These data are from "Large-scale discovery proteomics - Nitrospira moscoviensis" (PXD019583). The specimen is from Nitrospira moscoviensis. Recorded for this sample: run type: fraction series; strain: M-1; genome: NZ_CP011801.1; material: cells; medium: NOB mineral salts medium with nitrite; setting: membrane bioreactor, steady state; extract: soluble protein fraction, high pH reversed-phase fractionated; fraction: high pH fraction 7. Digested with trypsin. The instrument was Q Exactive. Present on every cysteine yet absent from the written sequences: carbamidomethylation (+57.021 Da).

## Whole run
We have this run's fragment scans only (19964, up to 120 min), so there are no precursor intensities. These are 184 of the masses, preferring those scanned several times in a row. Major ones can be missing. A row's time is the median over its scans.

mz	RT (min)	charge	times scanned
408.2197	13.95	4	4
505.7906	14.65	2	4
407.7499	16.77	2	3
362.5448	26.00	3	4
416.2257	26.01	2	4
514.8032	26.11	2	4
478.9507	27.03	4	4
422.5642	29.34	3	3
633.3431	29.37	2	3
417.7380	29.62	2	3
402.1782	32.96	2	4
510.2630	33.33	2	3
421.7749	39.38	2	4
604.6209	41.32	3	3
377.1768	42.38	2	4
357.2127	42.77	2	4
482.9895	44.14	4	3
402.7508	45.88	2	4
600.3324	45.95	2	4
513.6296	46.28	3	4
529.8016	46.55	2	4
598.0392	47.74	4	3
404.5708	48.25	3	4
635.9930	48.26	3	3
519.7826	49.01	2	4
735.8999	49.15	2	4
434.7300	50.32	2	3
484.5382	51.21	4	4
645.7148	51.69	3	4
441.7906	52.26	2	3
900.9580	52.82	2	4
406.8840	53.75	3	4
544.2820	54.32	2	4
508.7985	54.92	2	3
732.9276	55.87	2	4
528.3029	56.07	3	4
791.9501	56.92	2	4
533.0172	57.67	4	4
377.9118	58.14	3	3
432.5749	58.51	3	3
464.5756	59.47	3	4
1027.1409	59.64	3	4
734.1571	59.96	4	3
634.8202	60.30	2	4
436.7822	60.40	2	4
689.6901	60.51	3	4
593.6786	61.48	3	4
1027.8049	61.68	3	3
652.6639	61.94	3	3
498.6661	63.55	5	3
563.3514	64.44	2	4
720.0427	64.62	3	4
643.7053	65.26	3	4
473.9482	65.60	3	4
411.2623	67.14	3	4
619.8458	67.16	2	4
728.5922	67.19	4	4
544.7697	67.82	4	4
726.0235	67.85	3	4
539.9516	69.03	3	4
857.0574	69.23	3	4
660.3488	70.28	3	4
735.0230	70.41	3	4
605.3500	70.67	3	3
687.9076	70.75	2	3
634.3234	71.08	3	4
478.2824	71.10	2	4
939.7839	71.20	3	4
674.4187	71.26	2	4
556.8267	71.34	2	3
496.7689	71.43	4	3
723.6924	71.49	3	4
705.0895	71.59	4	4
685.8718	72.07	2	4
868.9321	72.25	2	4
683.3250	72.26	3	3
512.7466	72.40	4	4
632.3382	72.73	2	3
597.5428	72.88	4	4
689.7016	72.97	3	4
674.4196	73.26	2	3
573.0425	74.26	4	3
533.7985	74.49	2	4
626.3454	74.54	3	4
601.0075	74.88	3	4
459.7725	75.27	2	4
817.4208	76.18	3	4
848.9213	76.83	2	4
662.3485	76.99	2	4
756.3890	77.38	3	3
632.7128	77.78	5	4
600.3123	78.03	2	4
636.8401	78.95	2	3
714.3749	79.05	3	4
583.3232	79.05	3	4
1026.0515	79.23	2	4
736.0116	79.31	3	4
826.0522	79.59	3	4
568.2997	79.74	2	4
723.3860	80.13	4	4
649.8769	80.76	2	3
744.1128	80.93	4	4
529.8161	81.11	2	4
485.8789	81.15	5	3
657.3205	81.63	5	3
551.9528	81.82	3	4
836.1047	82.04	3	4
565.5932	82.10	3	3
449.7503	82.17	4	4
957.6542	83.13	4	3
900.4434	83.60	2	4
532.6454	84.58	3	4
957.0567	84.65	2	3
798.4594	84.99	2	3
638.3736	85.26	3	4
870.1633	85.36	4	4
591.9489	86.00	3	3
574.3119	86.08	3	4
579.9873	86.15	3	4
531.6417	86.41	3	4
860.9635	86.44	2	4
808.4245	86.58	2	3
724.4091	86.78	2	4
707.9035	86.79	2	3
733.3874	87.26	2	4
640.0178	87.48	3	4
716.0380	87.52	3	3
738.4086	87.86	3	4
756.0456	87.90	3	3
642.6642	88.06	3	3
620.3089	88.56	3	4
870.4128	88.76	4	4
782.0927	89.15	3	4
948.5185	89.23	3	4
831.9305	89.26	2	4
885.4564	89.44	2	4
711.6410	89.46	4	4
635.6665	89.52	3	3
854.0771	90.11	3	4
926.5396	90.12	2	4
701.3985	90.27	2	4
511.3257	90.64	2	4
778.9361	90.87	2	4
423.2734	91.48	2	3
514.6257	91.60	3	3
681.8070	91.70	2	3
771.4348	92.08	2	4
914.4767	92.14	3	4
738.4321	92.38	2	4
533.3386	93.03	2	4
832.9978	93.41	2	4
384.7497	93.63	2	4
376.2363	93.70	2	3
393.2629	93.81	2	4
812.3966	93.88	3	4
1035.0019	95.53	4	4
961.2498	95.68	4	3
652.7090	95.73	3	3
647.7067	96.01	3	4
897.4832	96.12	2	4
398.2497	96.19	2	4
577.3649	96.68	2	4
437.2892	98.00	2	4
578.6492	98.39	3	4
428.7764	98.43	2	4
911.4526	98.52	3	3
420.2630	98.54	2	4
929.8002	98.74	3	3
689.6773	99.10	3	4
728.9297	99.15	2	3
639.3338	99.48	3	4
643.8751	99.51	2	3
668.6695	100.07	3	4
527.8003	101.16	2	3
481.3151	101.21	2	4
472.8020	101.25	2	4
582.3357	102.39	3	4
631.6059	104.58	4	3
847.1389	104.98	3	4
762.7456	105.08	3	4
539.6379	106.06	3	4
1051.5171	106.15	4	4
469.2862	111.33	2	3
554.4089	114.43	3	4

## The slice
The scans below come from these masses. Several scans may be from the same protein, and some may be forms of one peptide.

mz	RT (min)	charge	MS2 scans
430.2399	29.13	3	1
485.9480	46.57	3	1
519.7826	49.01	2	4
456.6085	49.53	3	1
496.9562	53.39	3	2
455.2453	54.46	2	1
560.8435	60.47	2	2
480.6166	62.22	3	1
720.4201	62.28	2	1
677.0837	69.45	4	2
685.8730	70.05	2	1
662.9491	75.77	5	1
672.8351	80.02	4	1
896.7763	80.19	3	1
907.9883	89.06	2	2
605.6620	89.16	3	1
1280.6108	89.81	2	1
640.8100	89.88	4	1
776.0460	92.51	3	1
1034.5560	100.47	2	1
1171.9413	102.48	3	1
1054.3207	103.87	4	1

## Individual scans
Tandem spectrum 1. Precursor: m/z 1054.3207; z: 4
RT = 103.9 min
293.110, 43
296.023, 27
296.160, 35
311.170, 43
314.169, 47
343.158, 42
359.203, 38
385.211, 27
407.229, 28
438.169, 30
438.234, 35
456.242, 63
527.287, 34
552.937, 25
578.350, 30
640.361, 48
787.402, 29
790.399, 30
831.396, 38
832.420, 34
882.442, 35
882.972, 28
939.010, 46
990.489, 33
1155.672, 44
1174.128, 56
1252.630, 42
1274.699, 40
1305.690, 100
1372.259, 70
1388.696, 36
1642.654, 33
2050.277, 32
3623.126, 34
Best candidate: none found

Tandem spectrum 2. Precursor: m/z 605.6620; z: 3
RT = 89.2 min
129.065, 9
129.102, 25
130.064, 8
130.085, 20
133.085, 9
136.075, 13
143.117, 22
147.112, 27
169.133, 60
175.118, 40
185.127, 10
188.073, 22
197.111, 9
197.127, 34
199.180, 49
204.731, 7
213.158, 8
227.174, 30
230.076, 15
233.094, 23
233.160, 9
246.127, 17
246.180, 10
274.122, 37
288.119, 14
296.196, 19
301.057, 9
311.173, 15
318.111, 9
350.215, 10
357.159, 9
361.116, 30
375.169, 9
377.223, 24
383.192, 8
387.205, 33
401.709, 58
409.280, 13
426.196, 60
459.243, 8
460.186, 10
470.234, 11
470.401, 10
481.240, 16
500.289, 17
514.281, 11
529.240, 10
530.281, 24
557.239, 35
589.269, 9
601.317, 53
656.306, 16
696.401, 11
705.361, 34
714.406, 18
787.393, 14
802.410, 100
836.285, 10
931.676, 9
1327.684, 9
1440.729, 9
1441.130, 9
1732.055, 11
Best candidate: LIICITEGIPVNDMVK
Conf.: strong
Ions assigned:
mz,ion
129.10,y1-H2O
130.09,y1-NH3
147.11,y1
199.18,a2
227.17,b2
246.18,y2
288.12,TEG internal
311.17,PVN internal
357.16,CIT-H2O internal
361.12,NDM internal
375.17,CIT internal
377.22,y3
387.21,IIC internal
401.71,y7 2+
426.20,PVND internal
460.19,VNDM internal
500.29,b4
557.24,PVNDM internal
589.27,y5-NH3
656.31,PVNDMV internal
696.40,b6-H2O
705.36,y6
802.41,y7
Further peaks fit a co-eluting peptide: MEGSQVLVLHVIDTNALAAFHR/4 at m/z 606.07, with y1 175.12, b3 318.11, y3 459.24, y4 530.28, y5 601.32, y6 714.41

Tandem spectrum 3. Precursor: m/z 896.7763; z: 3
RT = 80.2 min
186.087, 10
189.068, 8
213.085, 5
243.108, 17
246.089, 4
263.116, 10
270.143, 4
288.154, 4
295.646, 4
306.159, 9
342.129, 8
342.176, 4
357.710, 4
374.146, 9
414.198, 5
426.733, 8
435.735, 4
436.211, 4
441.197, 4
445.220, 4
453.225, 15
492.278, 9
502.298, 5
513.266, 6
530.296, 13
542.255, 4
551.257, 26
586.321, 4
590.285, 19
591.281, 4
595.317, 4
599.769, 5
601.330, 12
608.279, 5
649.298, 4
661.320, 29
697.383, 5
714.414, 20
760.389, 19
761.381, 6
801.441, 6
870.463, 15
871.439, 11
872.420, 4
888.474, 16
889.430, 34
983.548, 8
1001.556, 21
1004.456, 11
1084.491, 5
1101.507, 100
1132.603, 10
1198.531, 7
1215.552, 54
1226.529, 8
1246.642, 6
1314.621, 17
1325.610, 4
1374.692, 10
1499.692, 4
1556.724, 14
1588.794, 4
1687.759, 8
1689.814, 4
Best candidate: KSTNVALSSIMGGQVNPDEVAHFMR
Conf.: very strong
Ions assigned:
mz,ion
186.09,GQ internal
189.07,MG internal
213.09,PD internal
243.11,GGQ internal
246.09,MGG internal
270.14,LSS-H2O internal
288.15,LSS internal
295.65,y4 2+
306.16,y2
342.13,PDE internal
342.18,QVN internal
357.71,b7 2+
374.15,MGGQ internal
414.20,b4-NH3
435.74,b9-H2O 2+
436.21,y7-H2O 2+
441.20,PDEV internal
445.22,y7 2+
453.23,y3
492.28,b10-H2O 2+
502.30,a5
513.27,b5-NH3
530.30,b5
542.26,y9-H2O 2+
551.26,y9 2+
590.29,y4
595.32,b12 2+
599.77,y10-NH3 2+
601.33,b6
608.28,y10 2+
649.30,y11-NH3 2+
661.32,y5
697.38,b7-NH3
714.41,b7
760.39,y6
801.44,b8
870.46,b9-H2O
871.44,b9-NH3
888.47,b9
889.43,y7
983.55,b10-H2O
1001.56,b10
1004.46,y8
1084.49,y9-NH3
1101.51,y9
1132.60,b11
1198.53,y10-NH3
1215.55,y10
1246.64,b13
1314.62,y11
1374.69,b14
1499.69,y13
1556.72,y14
1687.76,y15

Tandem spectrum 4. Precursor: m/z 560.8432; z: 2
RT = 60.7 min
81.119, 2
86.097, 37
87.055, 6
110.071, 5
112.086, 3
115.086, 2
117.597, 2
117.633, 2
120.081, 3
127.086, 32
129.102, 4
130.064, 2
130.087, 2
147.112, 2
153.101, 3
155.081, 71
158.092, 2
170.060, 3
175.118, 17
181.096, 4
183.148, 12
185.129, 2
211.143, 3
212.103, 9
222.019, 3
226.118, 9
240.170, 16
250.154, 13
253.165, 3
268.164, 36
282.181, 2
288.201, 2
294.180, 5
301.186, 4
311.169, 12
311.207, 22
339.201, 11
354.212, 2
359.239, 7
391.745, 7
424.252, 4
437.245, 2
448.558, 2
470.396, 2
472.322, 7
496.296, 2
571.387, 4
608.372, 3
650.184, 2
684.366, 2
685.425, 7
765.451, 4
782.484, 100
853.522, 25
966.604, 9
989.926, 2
Best candidate: GPLAPNVLALR
Conf.: very strong
Ions assigned:
mz,ion
86.10,imm(L/I)
87.06,imm(N)
112.09,imm(R-NH3)
127.09,a2
155.08,b2
158.09,y1-NH3
175.12,y1
183.15,PL-CO internal
185.13,LA internal
211.14,PL internal
212.10,PN internal
240.17,a3
250.15,b3-H2O
268.16,b3
282.18,PLA internal
288.20,y2
311.17,PNV internal
311.21,a4
339.20,b4
359.24,y3
391.75,y7 2+
424.25,PNVL internal
472.32,y4
571.39,y5
608.37,PNVLAL internal
685.43,y6
765.45,y7-NH3
782.48,y7
853.52,y8
966.60,y9

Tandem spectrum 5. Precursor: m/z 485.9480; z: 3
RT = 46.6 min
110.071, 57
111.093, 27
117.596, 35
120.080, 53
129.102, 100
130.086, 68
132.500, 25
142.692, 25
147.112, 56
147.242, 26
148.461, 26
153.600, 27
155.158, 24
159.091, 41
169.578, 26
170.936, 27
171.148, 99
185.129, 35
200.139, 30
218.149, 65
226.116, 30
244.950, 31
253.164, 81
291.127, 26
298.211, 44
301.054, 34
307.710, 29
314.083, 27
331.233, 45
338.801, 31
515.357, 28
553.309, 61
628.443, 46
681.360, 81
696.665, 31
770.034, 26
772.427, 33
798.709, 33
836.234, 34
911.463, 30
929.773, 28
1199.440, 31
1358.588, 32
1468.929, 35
Best candidate: IRPGEAGM[+15.9949]LAILAK
Conf.: very strong
Ions assigned:
mz,ion
129.10,y1-H2O
130.09,y1-NH3
147.11,y1
200.14,y2-H2O
218.15,y2
253.16,b2-NH3
298.21,LAI internal
331.23,y3
515.36,y5
553.31,b5
628.44,y6
681.36,b7

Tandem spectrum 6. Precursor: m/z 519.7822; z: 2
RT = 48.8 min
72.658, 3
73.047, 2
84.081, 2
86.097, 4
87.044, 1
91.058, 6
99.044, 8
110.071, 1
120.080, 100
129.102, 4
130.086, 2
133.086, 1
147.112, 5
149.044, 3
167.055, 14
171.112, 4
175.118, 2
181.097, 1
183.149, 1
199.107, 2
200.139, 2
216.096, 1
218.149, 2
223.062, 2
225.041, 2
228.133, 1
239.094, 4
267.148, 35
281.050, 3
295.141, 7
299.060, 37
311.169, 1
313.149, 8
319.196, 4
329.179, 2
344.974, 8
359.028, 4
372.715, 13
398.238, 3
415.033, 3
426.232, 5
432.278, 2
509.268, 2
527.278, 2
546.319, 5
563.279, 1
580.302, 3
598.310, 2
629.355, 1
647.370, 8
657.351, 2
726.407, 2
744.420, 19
Best candidate: FFPTNLTAK
Conf.: very strong
Ions assigned:
mz,ion
84.08,imm(K-NH3)
86.10,imm(L/I)
120.08,imm(F)
129.10,y1-H2O
130.09,y1-NH3
147.11,y1
171.11,PT-CO internal
181.10,PT-H2O internal
199.11,PT internal
200.14,y2-H2O
216.10,TN internal
218.15,y2
228.13,NL internal
267.15,a2
295.14,b2
311.17,TNL-H2O internal
313.15,PTN internal
319.20,y3
329.18,TNL internal
372.72,y7 2+
426.23,PTNL internal
432.28,y4
527.28,PTNLT internal
546.32,y5
629.36,y6-H2O
647.37,y6
726.41,y7-H2O
744.42,y7

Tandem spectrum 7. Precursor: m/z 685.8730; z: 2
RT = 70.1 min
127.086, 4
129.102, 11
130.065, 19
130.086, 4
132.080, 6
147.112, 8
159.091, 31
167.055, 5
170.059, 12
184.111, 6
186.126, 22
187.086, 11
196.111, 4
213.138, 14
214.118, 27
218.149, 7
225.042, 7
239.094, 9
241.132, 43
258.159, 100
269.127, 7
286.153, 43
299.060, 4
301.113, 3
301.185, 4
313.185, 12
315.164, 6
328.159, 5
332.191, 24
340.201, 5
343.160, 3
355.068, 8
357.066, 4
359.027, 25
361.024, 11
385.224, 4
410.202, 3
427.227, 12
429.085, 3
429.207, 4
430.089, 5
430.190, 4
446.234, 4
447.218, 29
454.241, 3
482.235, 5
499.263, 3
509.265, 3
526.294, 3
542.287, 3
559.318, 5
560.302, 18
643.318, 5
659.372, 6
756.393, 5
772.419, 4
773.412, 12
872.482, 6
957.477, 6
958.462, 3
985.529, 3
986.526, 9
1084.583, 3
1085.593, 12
Best candidate: not identified

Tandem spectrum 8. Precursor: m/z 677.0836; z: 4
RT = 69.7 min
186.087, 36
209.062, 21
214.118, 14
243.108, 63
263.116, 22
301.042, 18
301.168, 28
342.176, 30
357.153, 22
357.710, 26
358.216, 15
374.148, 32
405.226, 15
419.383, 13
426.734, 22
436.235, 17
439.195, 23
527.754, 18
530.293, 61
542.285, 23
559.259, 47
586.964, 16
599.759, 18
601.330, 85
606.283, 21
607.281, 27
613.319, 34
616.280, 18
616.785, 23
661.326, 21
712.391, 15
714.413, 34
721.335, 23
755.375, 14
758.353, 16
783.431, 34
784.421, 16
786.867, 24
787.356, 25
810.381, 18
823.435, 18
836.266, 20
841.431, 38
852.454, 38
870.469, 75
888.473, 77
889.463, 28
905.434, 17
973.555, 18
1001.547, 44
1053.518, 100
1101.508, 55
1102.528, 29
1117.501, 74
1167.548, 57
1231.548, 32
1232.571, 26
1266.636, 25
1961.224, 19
Best candidate: KSTNVALSSIMGGQVNPDEVAHFM[+15.9949]R via the M+1 peak
Conf.: strong
Ions assigned:
mz,ion
186.09,GQ internal
214.12,NV internal
243.11,GGQ internal
301.17,b6 2+
342.18,QVN internal
357.71,b7 2+
374.15,MGGQ internal
405.23,y3-CH4SO
436.24,b9-NH3 2+
530.29,b5
542.29,y4-CH4SO
559.26,y9 2+
601.33,b6
606.28,y4
607.28,y10-H2O 2+
613.32,y5-CH4SO
616.28,y10 2+
616.79,y10 2+ isotope
712.39,y6-CH4SO
714.41,b7
721.34,y12-NH3 2+
758.35,y13 2+
783.43,b8-H2O
784.42,b8-NH3
786.87,y14 2+
841.43,y7-CH4SO
870.47,b9-H2O
888.47,b9
905.43,y7
1001.55,b10
1117.50,y9
1167.55,y10-CH4SO
1231.55,y10

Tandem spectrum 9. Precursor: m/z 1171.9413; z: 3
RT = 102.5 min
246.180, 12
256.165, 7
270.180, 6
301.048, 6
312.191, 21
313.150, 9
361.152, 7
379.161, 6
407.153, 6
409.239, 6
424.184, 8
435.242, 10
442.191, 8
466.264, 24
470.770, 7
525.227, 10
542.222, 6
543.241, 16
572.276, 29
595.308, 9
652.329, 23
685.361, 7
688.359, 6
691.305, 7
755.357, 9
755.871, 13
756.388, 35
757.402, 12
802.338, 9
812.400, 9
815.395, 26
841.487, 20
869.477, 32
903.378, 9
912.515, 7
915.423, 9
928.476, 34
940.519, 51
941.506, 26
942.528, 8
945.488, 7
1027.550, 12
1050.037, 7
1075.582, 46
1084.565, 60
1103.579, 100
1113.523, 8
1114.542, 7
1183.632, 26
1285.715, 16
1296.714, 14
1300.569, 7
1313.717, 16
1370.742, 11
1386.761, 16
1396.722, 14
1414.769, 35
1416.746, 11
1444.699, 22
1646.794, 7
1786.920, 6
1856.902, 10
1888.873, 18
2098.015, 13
Best candidate: RSNVDLAIAYPITPQSETMQLVGVLYGEGYVK via the M+2 peak
Conf.: very strong
Ions assigned:
mz,ion
246.18,y2
256.17,AIA internal
270.18,LVG internal
312.19,PIT internal
313.15,PQS internal
361.15,TMQ internal
407.15,YGEG internal
409.24,y3
435.24,b8 2+
442.19,PQSE internal
466.26,y4
543.24,PQSET internal
572.28,b5
595.31,y5
652.33,y6
685.36,b6
756.39,b7
815.40,y7
841.49,a8
869.48,b8
928.48,y8
940.52,b9
1027.55,y9
1075.58,a10
1084.57,y10
1103.58,b10
1183.63,y11
1285.72,a12
1296.71,y12
1313.72,b12
1386.76,a13
1414.77,b13

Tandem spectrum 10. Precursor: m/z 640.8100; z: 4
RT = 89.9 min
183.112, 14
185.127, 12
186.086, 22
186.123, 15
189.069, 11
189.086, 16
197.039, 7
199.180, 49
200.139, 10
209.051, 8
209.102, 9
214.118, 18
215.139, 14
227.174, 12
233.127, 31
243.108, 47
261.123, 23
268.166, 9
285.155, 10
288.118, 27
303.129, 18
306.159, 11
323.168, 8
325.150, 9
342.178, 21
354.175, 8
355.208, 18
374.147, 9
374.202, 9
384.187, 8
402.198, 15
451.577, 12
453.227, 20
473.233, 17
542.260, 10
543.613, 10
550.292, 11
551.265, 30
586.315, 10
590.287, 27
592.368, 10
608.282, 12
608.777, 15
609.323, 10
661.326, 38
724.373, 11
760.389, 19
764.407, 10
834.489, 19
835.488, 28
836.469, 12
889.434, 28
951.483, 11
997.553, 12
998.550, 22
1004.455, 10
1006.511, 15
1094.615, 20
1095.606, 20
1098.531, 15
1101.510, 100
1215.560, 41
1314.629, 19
Relative to scan 3, the neutral mass is about 128.10 Da lighter. Recurring here: scan 3's y5, y7, y8, y9, y9 2+, y10, y10 2+ and y11. Shifted by that mass: scan 3's b5 to 402.20 (b4 here), b6 to 473.23 (b5 here), b7 to 586.32 (b6 here), b9 to 760.39 (b8 here).
Best candidate: STNVALSSIMGGQVNPDEVAHFMR
Conf.: very strong
Ions assigned:
mz,ion
189.09,b2
243.11,GGQ internal
285.16,NVA internal
303.13,b3
306.16,y2
342.18,QVN internal
374.15,MGGQ internal
374.20,a4
384.19,b4-H2O
402.20,b4
453.23,y3
473.23,b5
542.26,y9-H2O 2+
551.27,y9 2+
586.32,b6
590.29,y4
608.28,y10 2+
661.33,y5
760.39,b8
889.43,y7
1004.46,y8
1101.51,y9
1215.56,y10
1314.63,y11

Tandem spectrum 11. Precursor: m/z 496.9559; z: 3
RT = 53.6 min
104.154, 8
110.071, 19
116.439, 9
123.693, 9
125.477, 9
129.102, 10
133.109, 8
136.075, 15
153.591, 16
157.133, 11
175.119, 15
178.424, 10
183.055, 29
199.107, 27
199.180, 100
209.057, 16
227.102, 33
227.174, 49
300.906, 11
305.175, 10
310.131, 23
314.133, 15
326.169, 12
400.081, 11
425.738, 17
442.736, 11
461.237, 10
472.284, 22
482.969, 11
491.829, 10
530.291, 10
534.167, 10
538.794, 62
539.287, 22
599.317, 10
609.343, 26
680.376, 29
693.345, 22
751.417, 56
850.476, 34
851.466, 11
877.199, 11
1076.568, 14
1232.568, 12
Best candidate: LIVSPEVAAHLSPR
Conf.: very strong
Ions assigned:
mz,ion
110.07,imm(H)
175.12,y1
199.11,PE-CO internal
199.18,a2
227.10,PE internal
227.17,b2
305.18,y5 2+
314.13,SPE internal
326.17,PEV internal
425.74,y8 2+
472.28,y4
538.79,y10 2+
609.34,y5
680.38,y6
751.42,y7
850.48,y8
1076.57,y10

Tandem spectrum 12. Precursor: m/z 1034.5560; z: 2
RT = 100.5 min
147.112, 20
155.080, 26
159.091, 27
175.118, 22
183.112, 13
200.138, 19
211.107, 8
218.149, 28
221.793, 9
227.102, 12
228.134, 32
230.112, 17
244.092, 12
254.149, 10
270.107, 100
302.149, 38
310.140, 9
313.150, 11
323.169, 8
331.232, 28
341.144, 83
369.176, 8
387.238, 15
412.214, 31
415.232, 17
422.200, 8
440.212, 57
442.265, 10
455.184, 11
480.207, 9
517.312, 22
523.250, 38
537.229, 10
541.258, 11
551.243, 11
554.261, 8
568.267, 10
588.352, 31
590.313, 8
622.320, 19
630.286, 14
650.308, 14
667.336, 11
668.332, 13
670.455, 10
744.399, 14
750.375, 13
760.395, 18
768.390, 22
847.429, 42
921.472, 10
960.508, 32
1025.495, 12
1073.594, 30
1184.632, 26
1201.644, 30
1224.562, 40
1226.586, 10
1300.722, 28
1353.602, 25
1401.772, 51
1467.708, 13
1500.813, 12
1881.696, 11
Best candidate: LNPGDAVTVQLLSGDAWLAK
Conf.: very strong
Ions assigned:
mz,ion
147.11,y1
155.08,PG internal
159.09,imm(W)
200.14,a2
211.11,b2-NH3
218.15,y2
228.13,b2
244.09,GDA internal
270.11,PGD internal
331.23,y3
341.14,PGDA internal
440.21,PGDAV internal
442.27,TVQL internal
480.21,b5-NH3
517.31,y4
541.26,PGDAVT internal
551.24,b6-NH3
568.27,b6
588.35,y5
650.31,b7-NH3
667.34,b7
750.38,b8-H2O
760.40,y7
768.39,b8
847.43,y8
960.51,y9
1073.59,y10
1184.63,y11-NH3
1201.64,y11
1300.72,y12
1401.77,y13
1500.81,y14

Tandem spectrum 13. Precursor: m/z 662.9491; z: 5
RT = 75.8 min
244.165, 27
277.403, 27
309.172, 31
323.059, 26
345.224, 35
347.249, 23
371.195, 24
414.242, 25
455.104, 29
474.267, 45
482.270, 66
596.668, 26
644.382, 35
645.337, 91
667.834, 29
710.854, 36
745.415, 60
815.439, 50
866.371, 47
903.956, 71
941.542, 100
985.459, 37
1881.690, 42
Best candidate: LRPDYIGFGPIFKPGSKEDHDPVTGIEGLR
Conf.: strong
Ions assigned:
mz,ion
345.22,y3
371.20,b6-NH3 2+
414.24,y8-NH3 2+
474.27,y4
482.27,b4
644.38,y6
645.34,b5
745.42,y7
815.44,b7
903.96,y17 2+
941.54,y9

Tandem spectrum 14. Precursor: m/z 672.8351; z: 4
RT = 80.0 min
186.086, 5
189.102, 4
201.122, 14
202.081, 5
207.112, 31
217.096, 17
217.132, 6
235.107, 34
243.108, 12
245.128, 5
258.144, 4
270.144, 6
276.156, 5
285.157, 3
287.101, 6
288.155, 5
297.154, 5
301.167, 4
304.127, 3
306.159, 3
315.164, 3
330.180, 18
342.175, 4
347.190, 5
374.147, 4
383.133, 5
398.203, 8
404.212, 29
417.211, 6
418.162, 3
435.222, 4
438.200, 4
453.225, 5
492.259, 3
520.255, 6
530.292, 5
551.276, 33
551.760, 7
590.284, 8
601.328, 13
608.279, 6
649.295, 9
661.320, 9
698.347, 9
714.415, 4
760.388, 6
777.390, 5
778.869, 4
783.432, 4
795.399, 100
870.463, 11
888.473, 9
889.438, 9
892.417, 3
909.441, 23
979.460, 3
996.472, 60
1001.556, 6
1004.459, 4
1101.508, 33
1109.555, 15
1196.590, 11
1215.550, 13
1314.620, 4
Same neutral mass as scan 3, in a different charge state and at about the same time. Recurring here: that scan's y5, y6, y7, y8, y9, y10, y10 2+ and y11.
Best candidate: KSTNVALSSIMGGQVNPDEVAHFMR
Conf.: very strong
Ions assigned:
mz,ion
207.11,b4-H2O 2+
243.11,GGQ internal
270.14,LSS-H2O internal
285.16,NVA internal
288.16,LSS internal
297.15,TNV-H2O internal
301.17,b6 2+
306.16,y2
315.16,TNV internal
342.18,QVN internal
374.15,MGGQ internal
453.23,y3
530.29,b5
590.28,y4
601.33,b6
608.28,y10 2+
649.30,y11-NH3 2+
661.32,y5
714.42,b7
760.39,y6
778.87,y14 2+
783.43,b8-H2O
870.46,b9-H2O
888.47,b9
889.44,y7
892.42,y16-NH3 2+
1001.56,b10
1004.46,y8
1101.51,y9
1109.56,b22-H2O 2+
1215.55,y10
1314.62,y11
Further peaks fit a co-eluting peptide: FSISNPFFGAEK/2 at m/z 672.33, with b2 235.11, y2 276.16, y3 347.19, y4 404.21, b4 435.22, y5 551.28, y6 698.35, y7 795.40, y8 909.44, y9 996.47, y11 1196.59

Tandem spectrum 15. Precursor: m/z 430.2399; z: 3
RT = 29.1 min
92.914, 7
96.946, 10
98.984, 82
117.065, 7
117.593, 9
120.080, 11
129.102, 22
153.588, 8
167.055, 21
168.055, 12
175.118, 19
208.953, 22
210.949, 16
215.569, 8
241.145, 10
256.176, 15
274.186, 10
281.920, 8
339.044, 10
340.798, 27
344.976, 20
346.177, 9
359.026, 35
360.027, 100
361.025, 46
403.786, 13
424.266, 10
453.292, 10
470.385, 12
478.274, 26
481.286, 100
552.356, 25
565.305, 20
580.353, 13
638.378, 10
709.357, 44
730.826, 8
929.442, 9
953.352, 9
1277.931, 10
Best candidate: RVPAGVGSSGFVR
Conf.: very strong
Ions assigned:
mz,ion
120.08,b2-NH3 2+
175.12,y1
241.15,b5 2+
256.18,b2
274.19,y2
346.18,y7-H2O 2+
424.27,b4
453.29,a5
478.27,y4
481.29,b5
552.36,a6
565.31,y5
580.35,b6
709.36,y7

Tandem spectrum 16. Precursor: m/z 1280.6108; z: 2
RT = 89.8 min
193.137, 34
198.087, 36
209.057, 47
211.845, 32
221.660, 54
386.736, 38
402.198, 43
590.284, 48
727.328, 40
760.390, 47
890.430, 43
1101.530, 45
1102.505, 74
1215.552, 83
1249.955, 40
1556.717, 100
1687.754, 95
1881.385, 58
Same neutral mass as scan 10, in a different charge state and at about the same time. The peaks in common include that scan's b4, b8, y4, y9 and y10.
Best candidate: STNVALSSIMGGQVNPDEVAHFMR
Conf.: strong
Ions assigned:
mz,ion
402.20,b4
590.28,y4
760.39,b8
1101.53,y9
1215.55,y10
1556.72,y14
1687.75,y15

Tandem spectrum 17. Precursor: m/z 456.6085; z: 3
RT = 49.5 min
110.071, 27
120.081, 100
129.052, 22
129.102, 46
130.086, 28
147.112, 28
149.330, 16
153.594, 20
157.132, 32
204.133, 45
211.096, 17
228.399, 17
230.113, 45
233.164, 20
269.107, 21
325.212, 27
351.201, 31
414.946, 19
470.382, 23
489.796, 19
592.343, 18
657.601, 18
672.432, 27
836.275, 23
Best candidate: LAIRPGQPLAFGK
Conf.: strong
Ions assigned:
mz,ion
120.08,imm(F)
129.10,y1-H2O
130.09,y1-NH3
147.11,y1
157.13,a2
204.13,y2
351.20,y3
592.34,y11 2+

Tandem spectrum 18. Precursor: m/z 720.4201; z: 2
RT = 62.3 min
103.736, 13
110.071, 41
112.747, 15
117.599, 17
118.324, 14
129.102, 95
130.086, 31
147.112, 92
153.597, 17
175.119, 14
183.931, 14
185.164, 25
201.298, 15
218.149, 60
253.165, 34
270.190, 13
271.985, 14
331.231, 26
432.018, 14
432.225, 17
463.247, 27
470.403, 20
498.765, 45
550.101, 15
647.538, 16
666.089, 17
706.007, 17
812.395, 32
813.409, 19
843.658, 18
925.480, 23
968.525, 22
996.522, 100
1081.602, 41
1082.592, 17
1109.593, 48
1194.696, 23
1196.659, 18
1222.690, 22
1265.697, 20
Compared with scan 5, the neutral mass is about 16.00 Da lighter. Shared peaks include scan 5's y1, y2 and y3.
Best candidate: IRPGEAGMLAILAK
Conf.: very strong
Ions assigned:
mz,ion
129.10,y1-H2O
130.09,y1-NH3
147.11,y1
218.15,y2
253.17,b2-NH3
270.19,b2
331.23,y3
463.25,b9 2+
498.77,b10 2+
812.40,b8
925.48,b9
968.53,a10
996.52,b10
1109.59,b11
1194.70,a12
1222.69,b12

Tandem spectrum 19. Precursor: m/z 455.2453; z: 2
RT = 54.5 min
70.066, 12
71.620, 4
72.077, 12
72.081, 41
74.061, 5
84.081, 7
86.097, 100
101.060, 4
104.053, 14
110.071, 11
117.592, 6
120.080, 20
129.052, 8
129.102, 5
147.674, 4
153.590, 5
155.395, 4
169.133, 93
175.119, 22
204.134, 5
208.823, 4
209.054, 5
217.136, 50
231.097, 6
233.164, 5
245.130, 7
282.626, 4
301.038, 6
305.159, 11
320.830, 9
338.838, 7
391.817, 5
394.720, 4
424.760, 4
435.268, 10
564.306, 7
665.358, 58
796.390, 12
Best candidate: LMTELFR
Conf.: very strong
Ions assigned:
mz,ion
74.06,imm(T)
86.10,imm(L/I)
104.05,imm(M)
120.08,imm(F)
175.12,y1
217.14,a2
231.10,TE internal
245.13,b2
305.16,y2-NH3
435.27,y3
564.31,y4
665.36,y5
796.39,y6

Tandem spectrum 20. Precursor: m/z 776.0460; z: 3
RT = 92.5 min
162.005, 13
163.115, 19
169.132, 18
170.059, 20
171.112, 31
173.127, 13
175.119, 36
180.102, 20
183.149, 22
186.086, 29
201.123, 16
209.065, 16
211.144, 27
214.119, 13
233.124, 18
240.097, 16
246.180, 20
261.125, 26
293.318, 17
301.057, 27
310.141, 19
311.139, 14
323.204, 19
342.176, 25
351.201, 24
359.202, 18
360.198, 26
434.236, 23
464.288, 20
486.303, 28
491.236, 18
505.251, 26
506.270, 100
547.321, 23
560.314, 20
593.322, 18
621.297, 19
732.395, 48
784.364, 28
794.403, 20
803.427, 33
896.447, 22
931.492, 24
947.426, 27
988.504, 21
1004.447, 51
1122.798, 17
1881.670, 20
Best candidate: AVLDAVQHATMLAGYYDFPSR via the M+1 peak
Conf.: strong
Ions assigned:
mz,ion
171.11,b2
175.12,y1
180.10,y3 2+
342.18,y3-NH3
359.20,y3
506.27,y4
621.30,y5
784.36,y6
947.43,y7
988.50,b10-H2O
1004.45,y8

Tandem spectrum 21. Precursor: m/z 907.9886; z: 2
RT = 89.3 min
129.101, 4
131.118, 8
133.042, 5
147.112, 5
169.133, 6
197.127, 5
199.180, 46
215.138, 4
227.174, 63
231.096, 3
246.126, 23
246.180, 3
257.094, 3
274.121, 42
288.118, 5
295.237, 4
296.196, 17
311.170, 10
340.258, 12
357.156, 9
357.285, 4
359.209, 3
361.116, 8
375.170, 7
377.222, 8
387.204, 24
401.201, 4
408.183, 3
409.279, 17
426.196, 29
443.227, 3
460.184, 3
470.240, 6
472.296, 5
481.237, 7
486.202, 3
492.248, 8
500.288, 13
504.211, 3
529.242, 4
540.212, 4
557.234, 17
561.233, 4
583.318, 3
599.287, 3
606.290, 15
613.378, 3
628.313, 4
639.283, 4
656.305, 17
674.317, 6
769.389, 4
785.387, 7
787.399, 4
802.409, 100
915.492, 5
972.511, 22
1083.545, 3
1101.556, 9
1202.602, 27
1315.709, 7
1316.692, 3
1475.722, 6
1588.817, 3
The same neutral mass as scan 2, at another charge and at about the same time. The peaks in common include that scan's b2, b4, y1, y2, y3 and y7.
Best candidate: LIICITEGIPVNDMVK
Conf.: very strong
Ions assigned:
mz,ion
129.10,y1-H2O
133.04,imm(C(cam))
147.11,y1
169.13,PV-CO internal
197.13,PV internal
199.18,a2
215.14,IT internal
227.17,b2
231.10,TE internal
246.13,IC-CO internal
246.18,y2
274.12,IC internal
288.12,TEG internal
311.17,PVN internal
340.26,b3
357.16,CIT-H2O internal
359.21,y3-H2O
361.12,NDM internal
375.17,CIT internal
377.22,y3
387.20,IIC internal
401.20,ITEG internal
426.20,PVND internal
460.18,VNDM internal
472.30,a4
492.25,y4
500.29,b4
504.21,CITE internal
557.23,PVNDM internal
606.29,y5
613.38,b5
656.31,PVNDMV internal
785.39,y7-NH3
802.41,y7
915.49,y8
972.51,y9
1083.55,y10-H2O
1101.56,y10
1202.60,y11
1475.72,y13
1588.82,y14

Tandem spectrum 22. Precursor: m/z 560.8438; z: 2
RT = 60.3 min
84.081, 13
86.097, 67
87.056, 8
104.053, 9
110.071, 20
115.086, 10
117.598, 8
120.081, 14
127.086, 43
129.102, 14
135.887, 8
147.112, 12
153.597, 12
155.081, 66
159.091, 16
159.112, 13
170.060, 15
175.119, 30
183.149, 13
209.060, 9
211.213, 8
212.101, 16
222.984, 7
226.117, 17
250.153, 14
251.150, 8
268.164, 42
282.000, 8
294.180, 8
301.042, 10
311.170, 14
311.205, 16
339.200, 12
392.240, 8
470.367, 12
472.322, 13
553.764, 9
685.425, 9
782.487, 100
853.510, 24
The same precursor as scan 4 and at about the same time. Recurring here: scan 4's b2, b3, b4, y1, y4, y6, y7 and y8.
Best candidate: GPLAPNVLALR
Conf.: very strong
Ions assigned:
mz,ion
86.10,imm(L/I)
87.06,imm(N)
127.09,a2
155.08,b2
175.12,y1
212.10,PN internal
250.15,b3-H2O
268.16,b3
311.17,PNV internal
311.21,a4
339.20,b4
472.32,y4
685.43,y6
782.49,y7
853.51,y8

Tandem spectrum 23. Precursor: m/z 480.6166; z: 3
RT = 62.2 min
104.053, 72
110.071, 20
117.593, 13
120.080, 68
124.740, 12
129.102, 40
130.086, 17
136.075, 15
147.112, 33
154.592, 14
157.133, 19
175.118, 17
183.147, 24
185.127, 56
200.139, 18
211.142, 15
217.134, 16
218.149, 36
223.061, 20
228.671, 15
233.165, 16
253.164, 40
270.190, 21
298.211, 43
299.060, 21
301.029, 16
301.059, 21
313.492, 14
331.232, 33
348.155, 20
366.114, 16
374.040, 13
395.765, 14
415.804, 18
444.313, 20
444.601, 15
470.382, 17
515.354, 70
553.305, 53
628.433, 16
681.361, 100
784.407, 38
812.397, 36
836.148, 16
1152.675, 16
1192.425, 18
Same neutral mass as scan 18, at another charge and at about the same time. Shared peaks include scan 18's b2, b8, y1, y2 and y3.
Best candidate: IRPGEAGMLAILAK
Conf.: very strong
Ions assigned:
mz,ion
104.05,imm(M)
129.10,y1-H2O
130.09,y1-NH3
147.11,y1
157.13,LA-CO internal
175.12,b3-H2O 2+
185.13,LA internal
200.14,y2-H2O
218.15,y2
253.16,b2-NH3
270.19,b2
298.21,LAI internal
331.23,y3
444.31,y4
515.35,y5
553.31,b5
628.43,y6
681.36,b7
784.41,a8
812.40,b8

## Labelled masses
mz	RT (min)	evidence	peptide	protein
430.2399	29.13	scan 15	RVPAGVGSSGFVR	rtcB
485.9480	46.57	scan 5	IRPGEAGM[+15.9949]LAILAK	moeA
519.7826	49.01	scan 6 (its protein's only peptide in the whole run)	FFPTNLTAK	LemA family protein (A0A0K2GJ93) (rests on one peptide)
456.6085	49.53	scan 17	LAIRPGQPLAFGK	moeA
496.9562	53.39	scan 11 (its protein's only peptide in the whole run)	LIVSPEVAAHLSPR	HTH cro/C1-type domain-containing protein (A0A0K2GEZ4) (rests on one peptide)
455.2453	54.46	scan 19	LMTELFR	rtcB
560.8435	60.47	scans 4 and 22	GPLAPNVLALR	zwf1
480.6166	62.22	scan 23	IRPGEAGMLAILAK	moeA
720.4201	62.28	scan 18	IRPGEAGMLAILAK	moeA
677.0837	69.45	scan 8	KSTNVALSSIMGGQVNPDEVAHFM[+15.9949]R via the M+1 peak	forA
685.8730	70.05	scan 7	not assigned	-
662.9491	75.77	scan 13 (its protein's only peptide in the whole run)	LRPDYIGFGPIFKPGSKEDHDPVTGIEGLR	thiE (rests on one peptide)
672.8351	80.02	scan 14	KSTNVALSSIMGGQVNPDEVAHFMR	forA
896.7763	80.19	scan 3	KSTNVALSSIMGGQVNPDEVAHFMR	forA
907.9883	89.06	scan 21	LIICITEGIPVNDMVK	sucD
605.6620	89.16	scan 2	LIICITEGIPVNDMVK	sucD
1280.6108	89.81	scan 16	STNVALSSIMGGQVNPDEVAHFMR	forA
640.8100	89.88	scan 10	STNVALSSIMGGQVNPDEVAHFMR	forA
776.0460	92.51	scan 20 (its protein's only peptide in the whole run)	AVLDAVQHATMLAGYYDFPSR via the M+1 peak	N-acetyltransferase domain-containing protein (A0A0K2GFN9) (rests on one peptide)
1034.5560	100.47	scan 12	LNPGDAVTVQLLSGDAWLAK	moeA
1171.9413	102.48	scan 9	RSNVDLAIAYPITPQSETMQLVGVLYGEGYVK via the M+2 peak	forA
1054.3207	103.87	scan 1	not assigned	-

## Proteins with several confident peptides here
- Scans 3, 8, 9, 10, 14 and 16: 3 peptides of Pyruvate:ferredoxin oxidoreductase alpha subunit (forA, A0A0K2G835). These scans cover residues 67-98 and 418-442 of its 444 residues.
- Scans 5, 12, 17, 18 and 23: 3 peptides of Molybdopterin molybdenumtransferase (moeA, A0A0K2GGH8). These scans cover residues 164-177, 284-296 and 399-418 of its 432 residues.
- Scans 15 and 19: 2 peptides of tRNA-splicing ligase RtcB (rtcB, A0A0K2GFB1). These scans cover residues 123-142 of its 483 residues.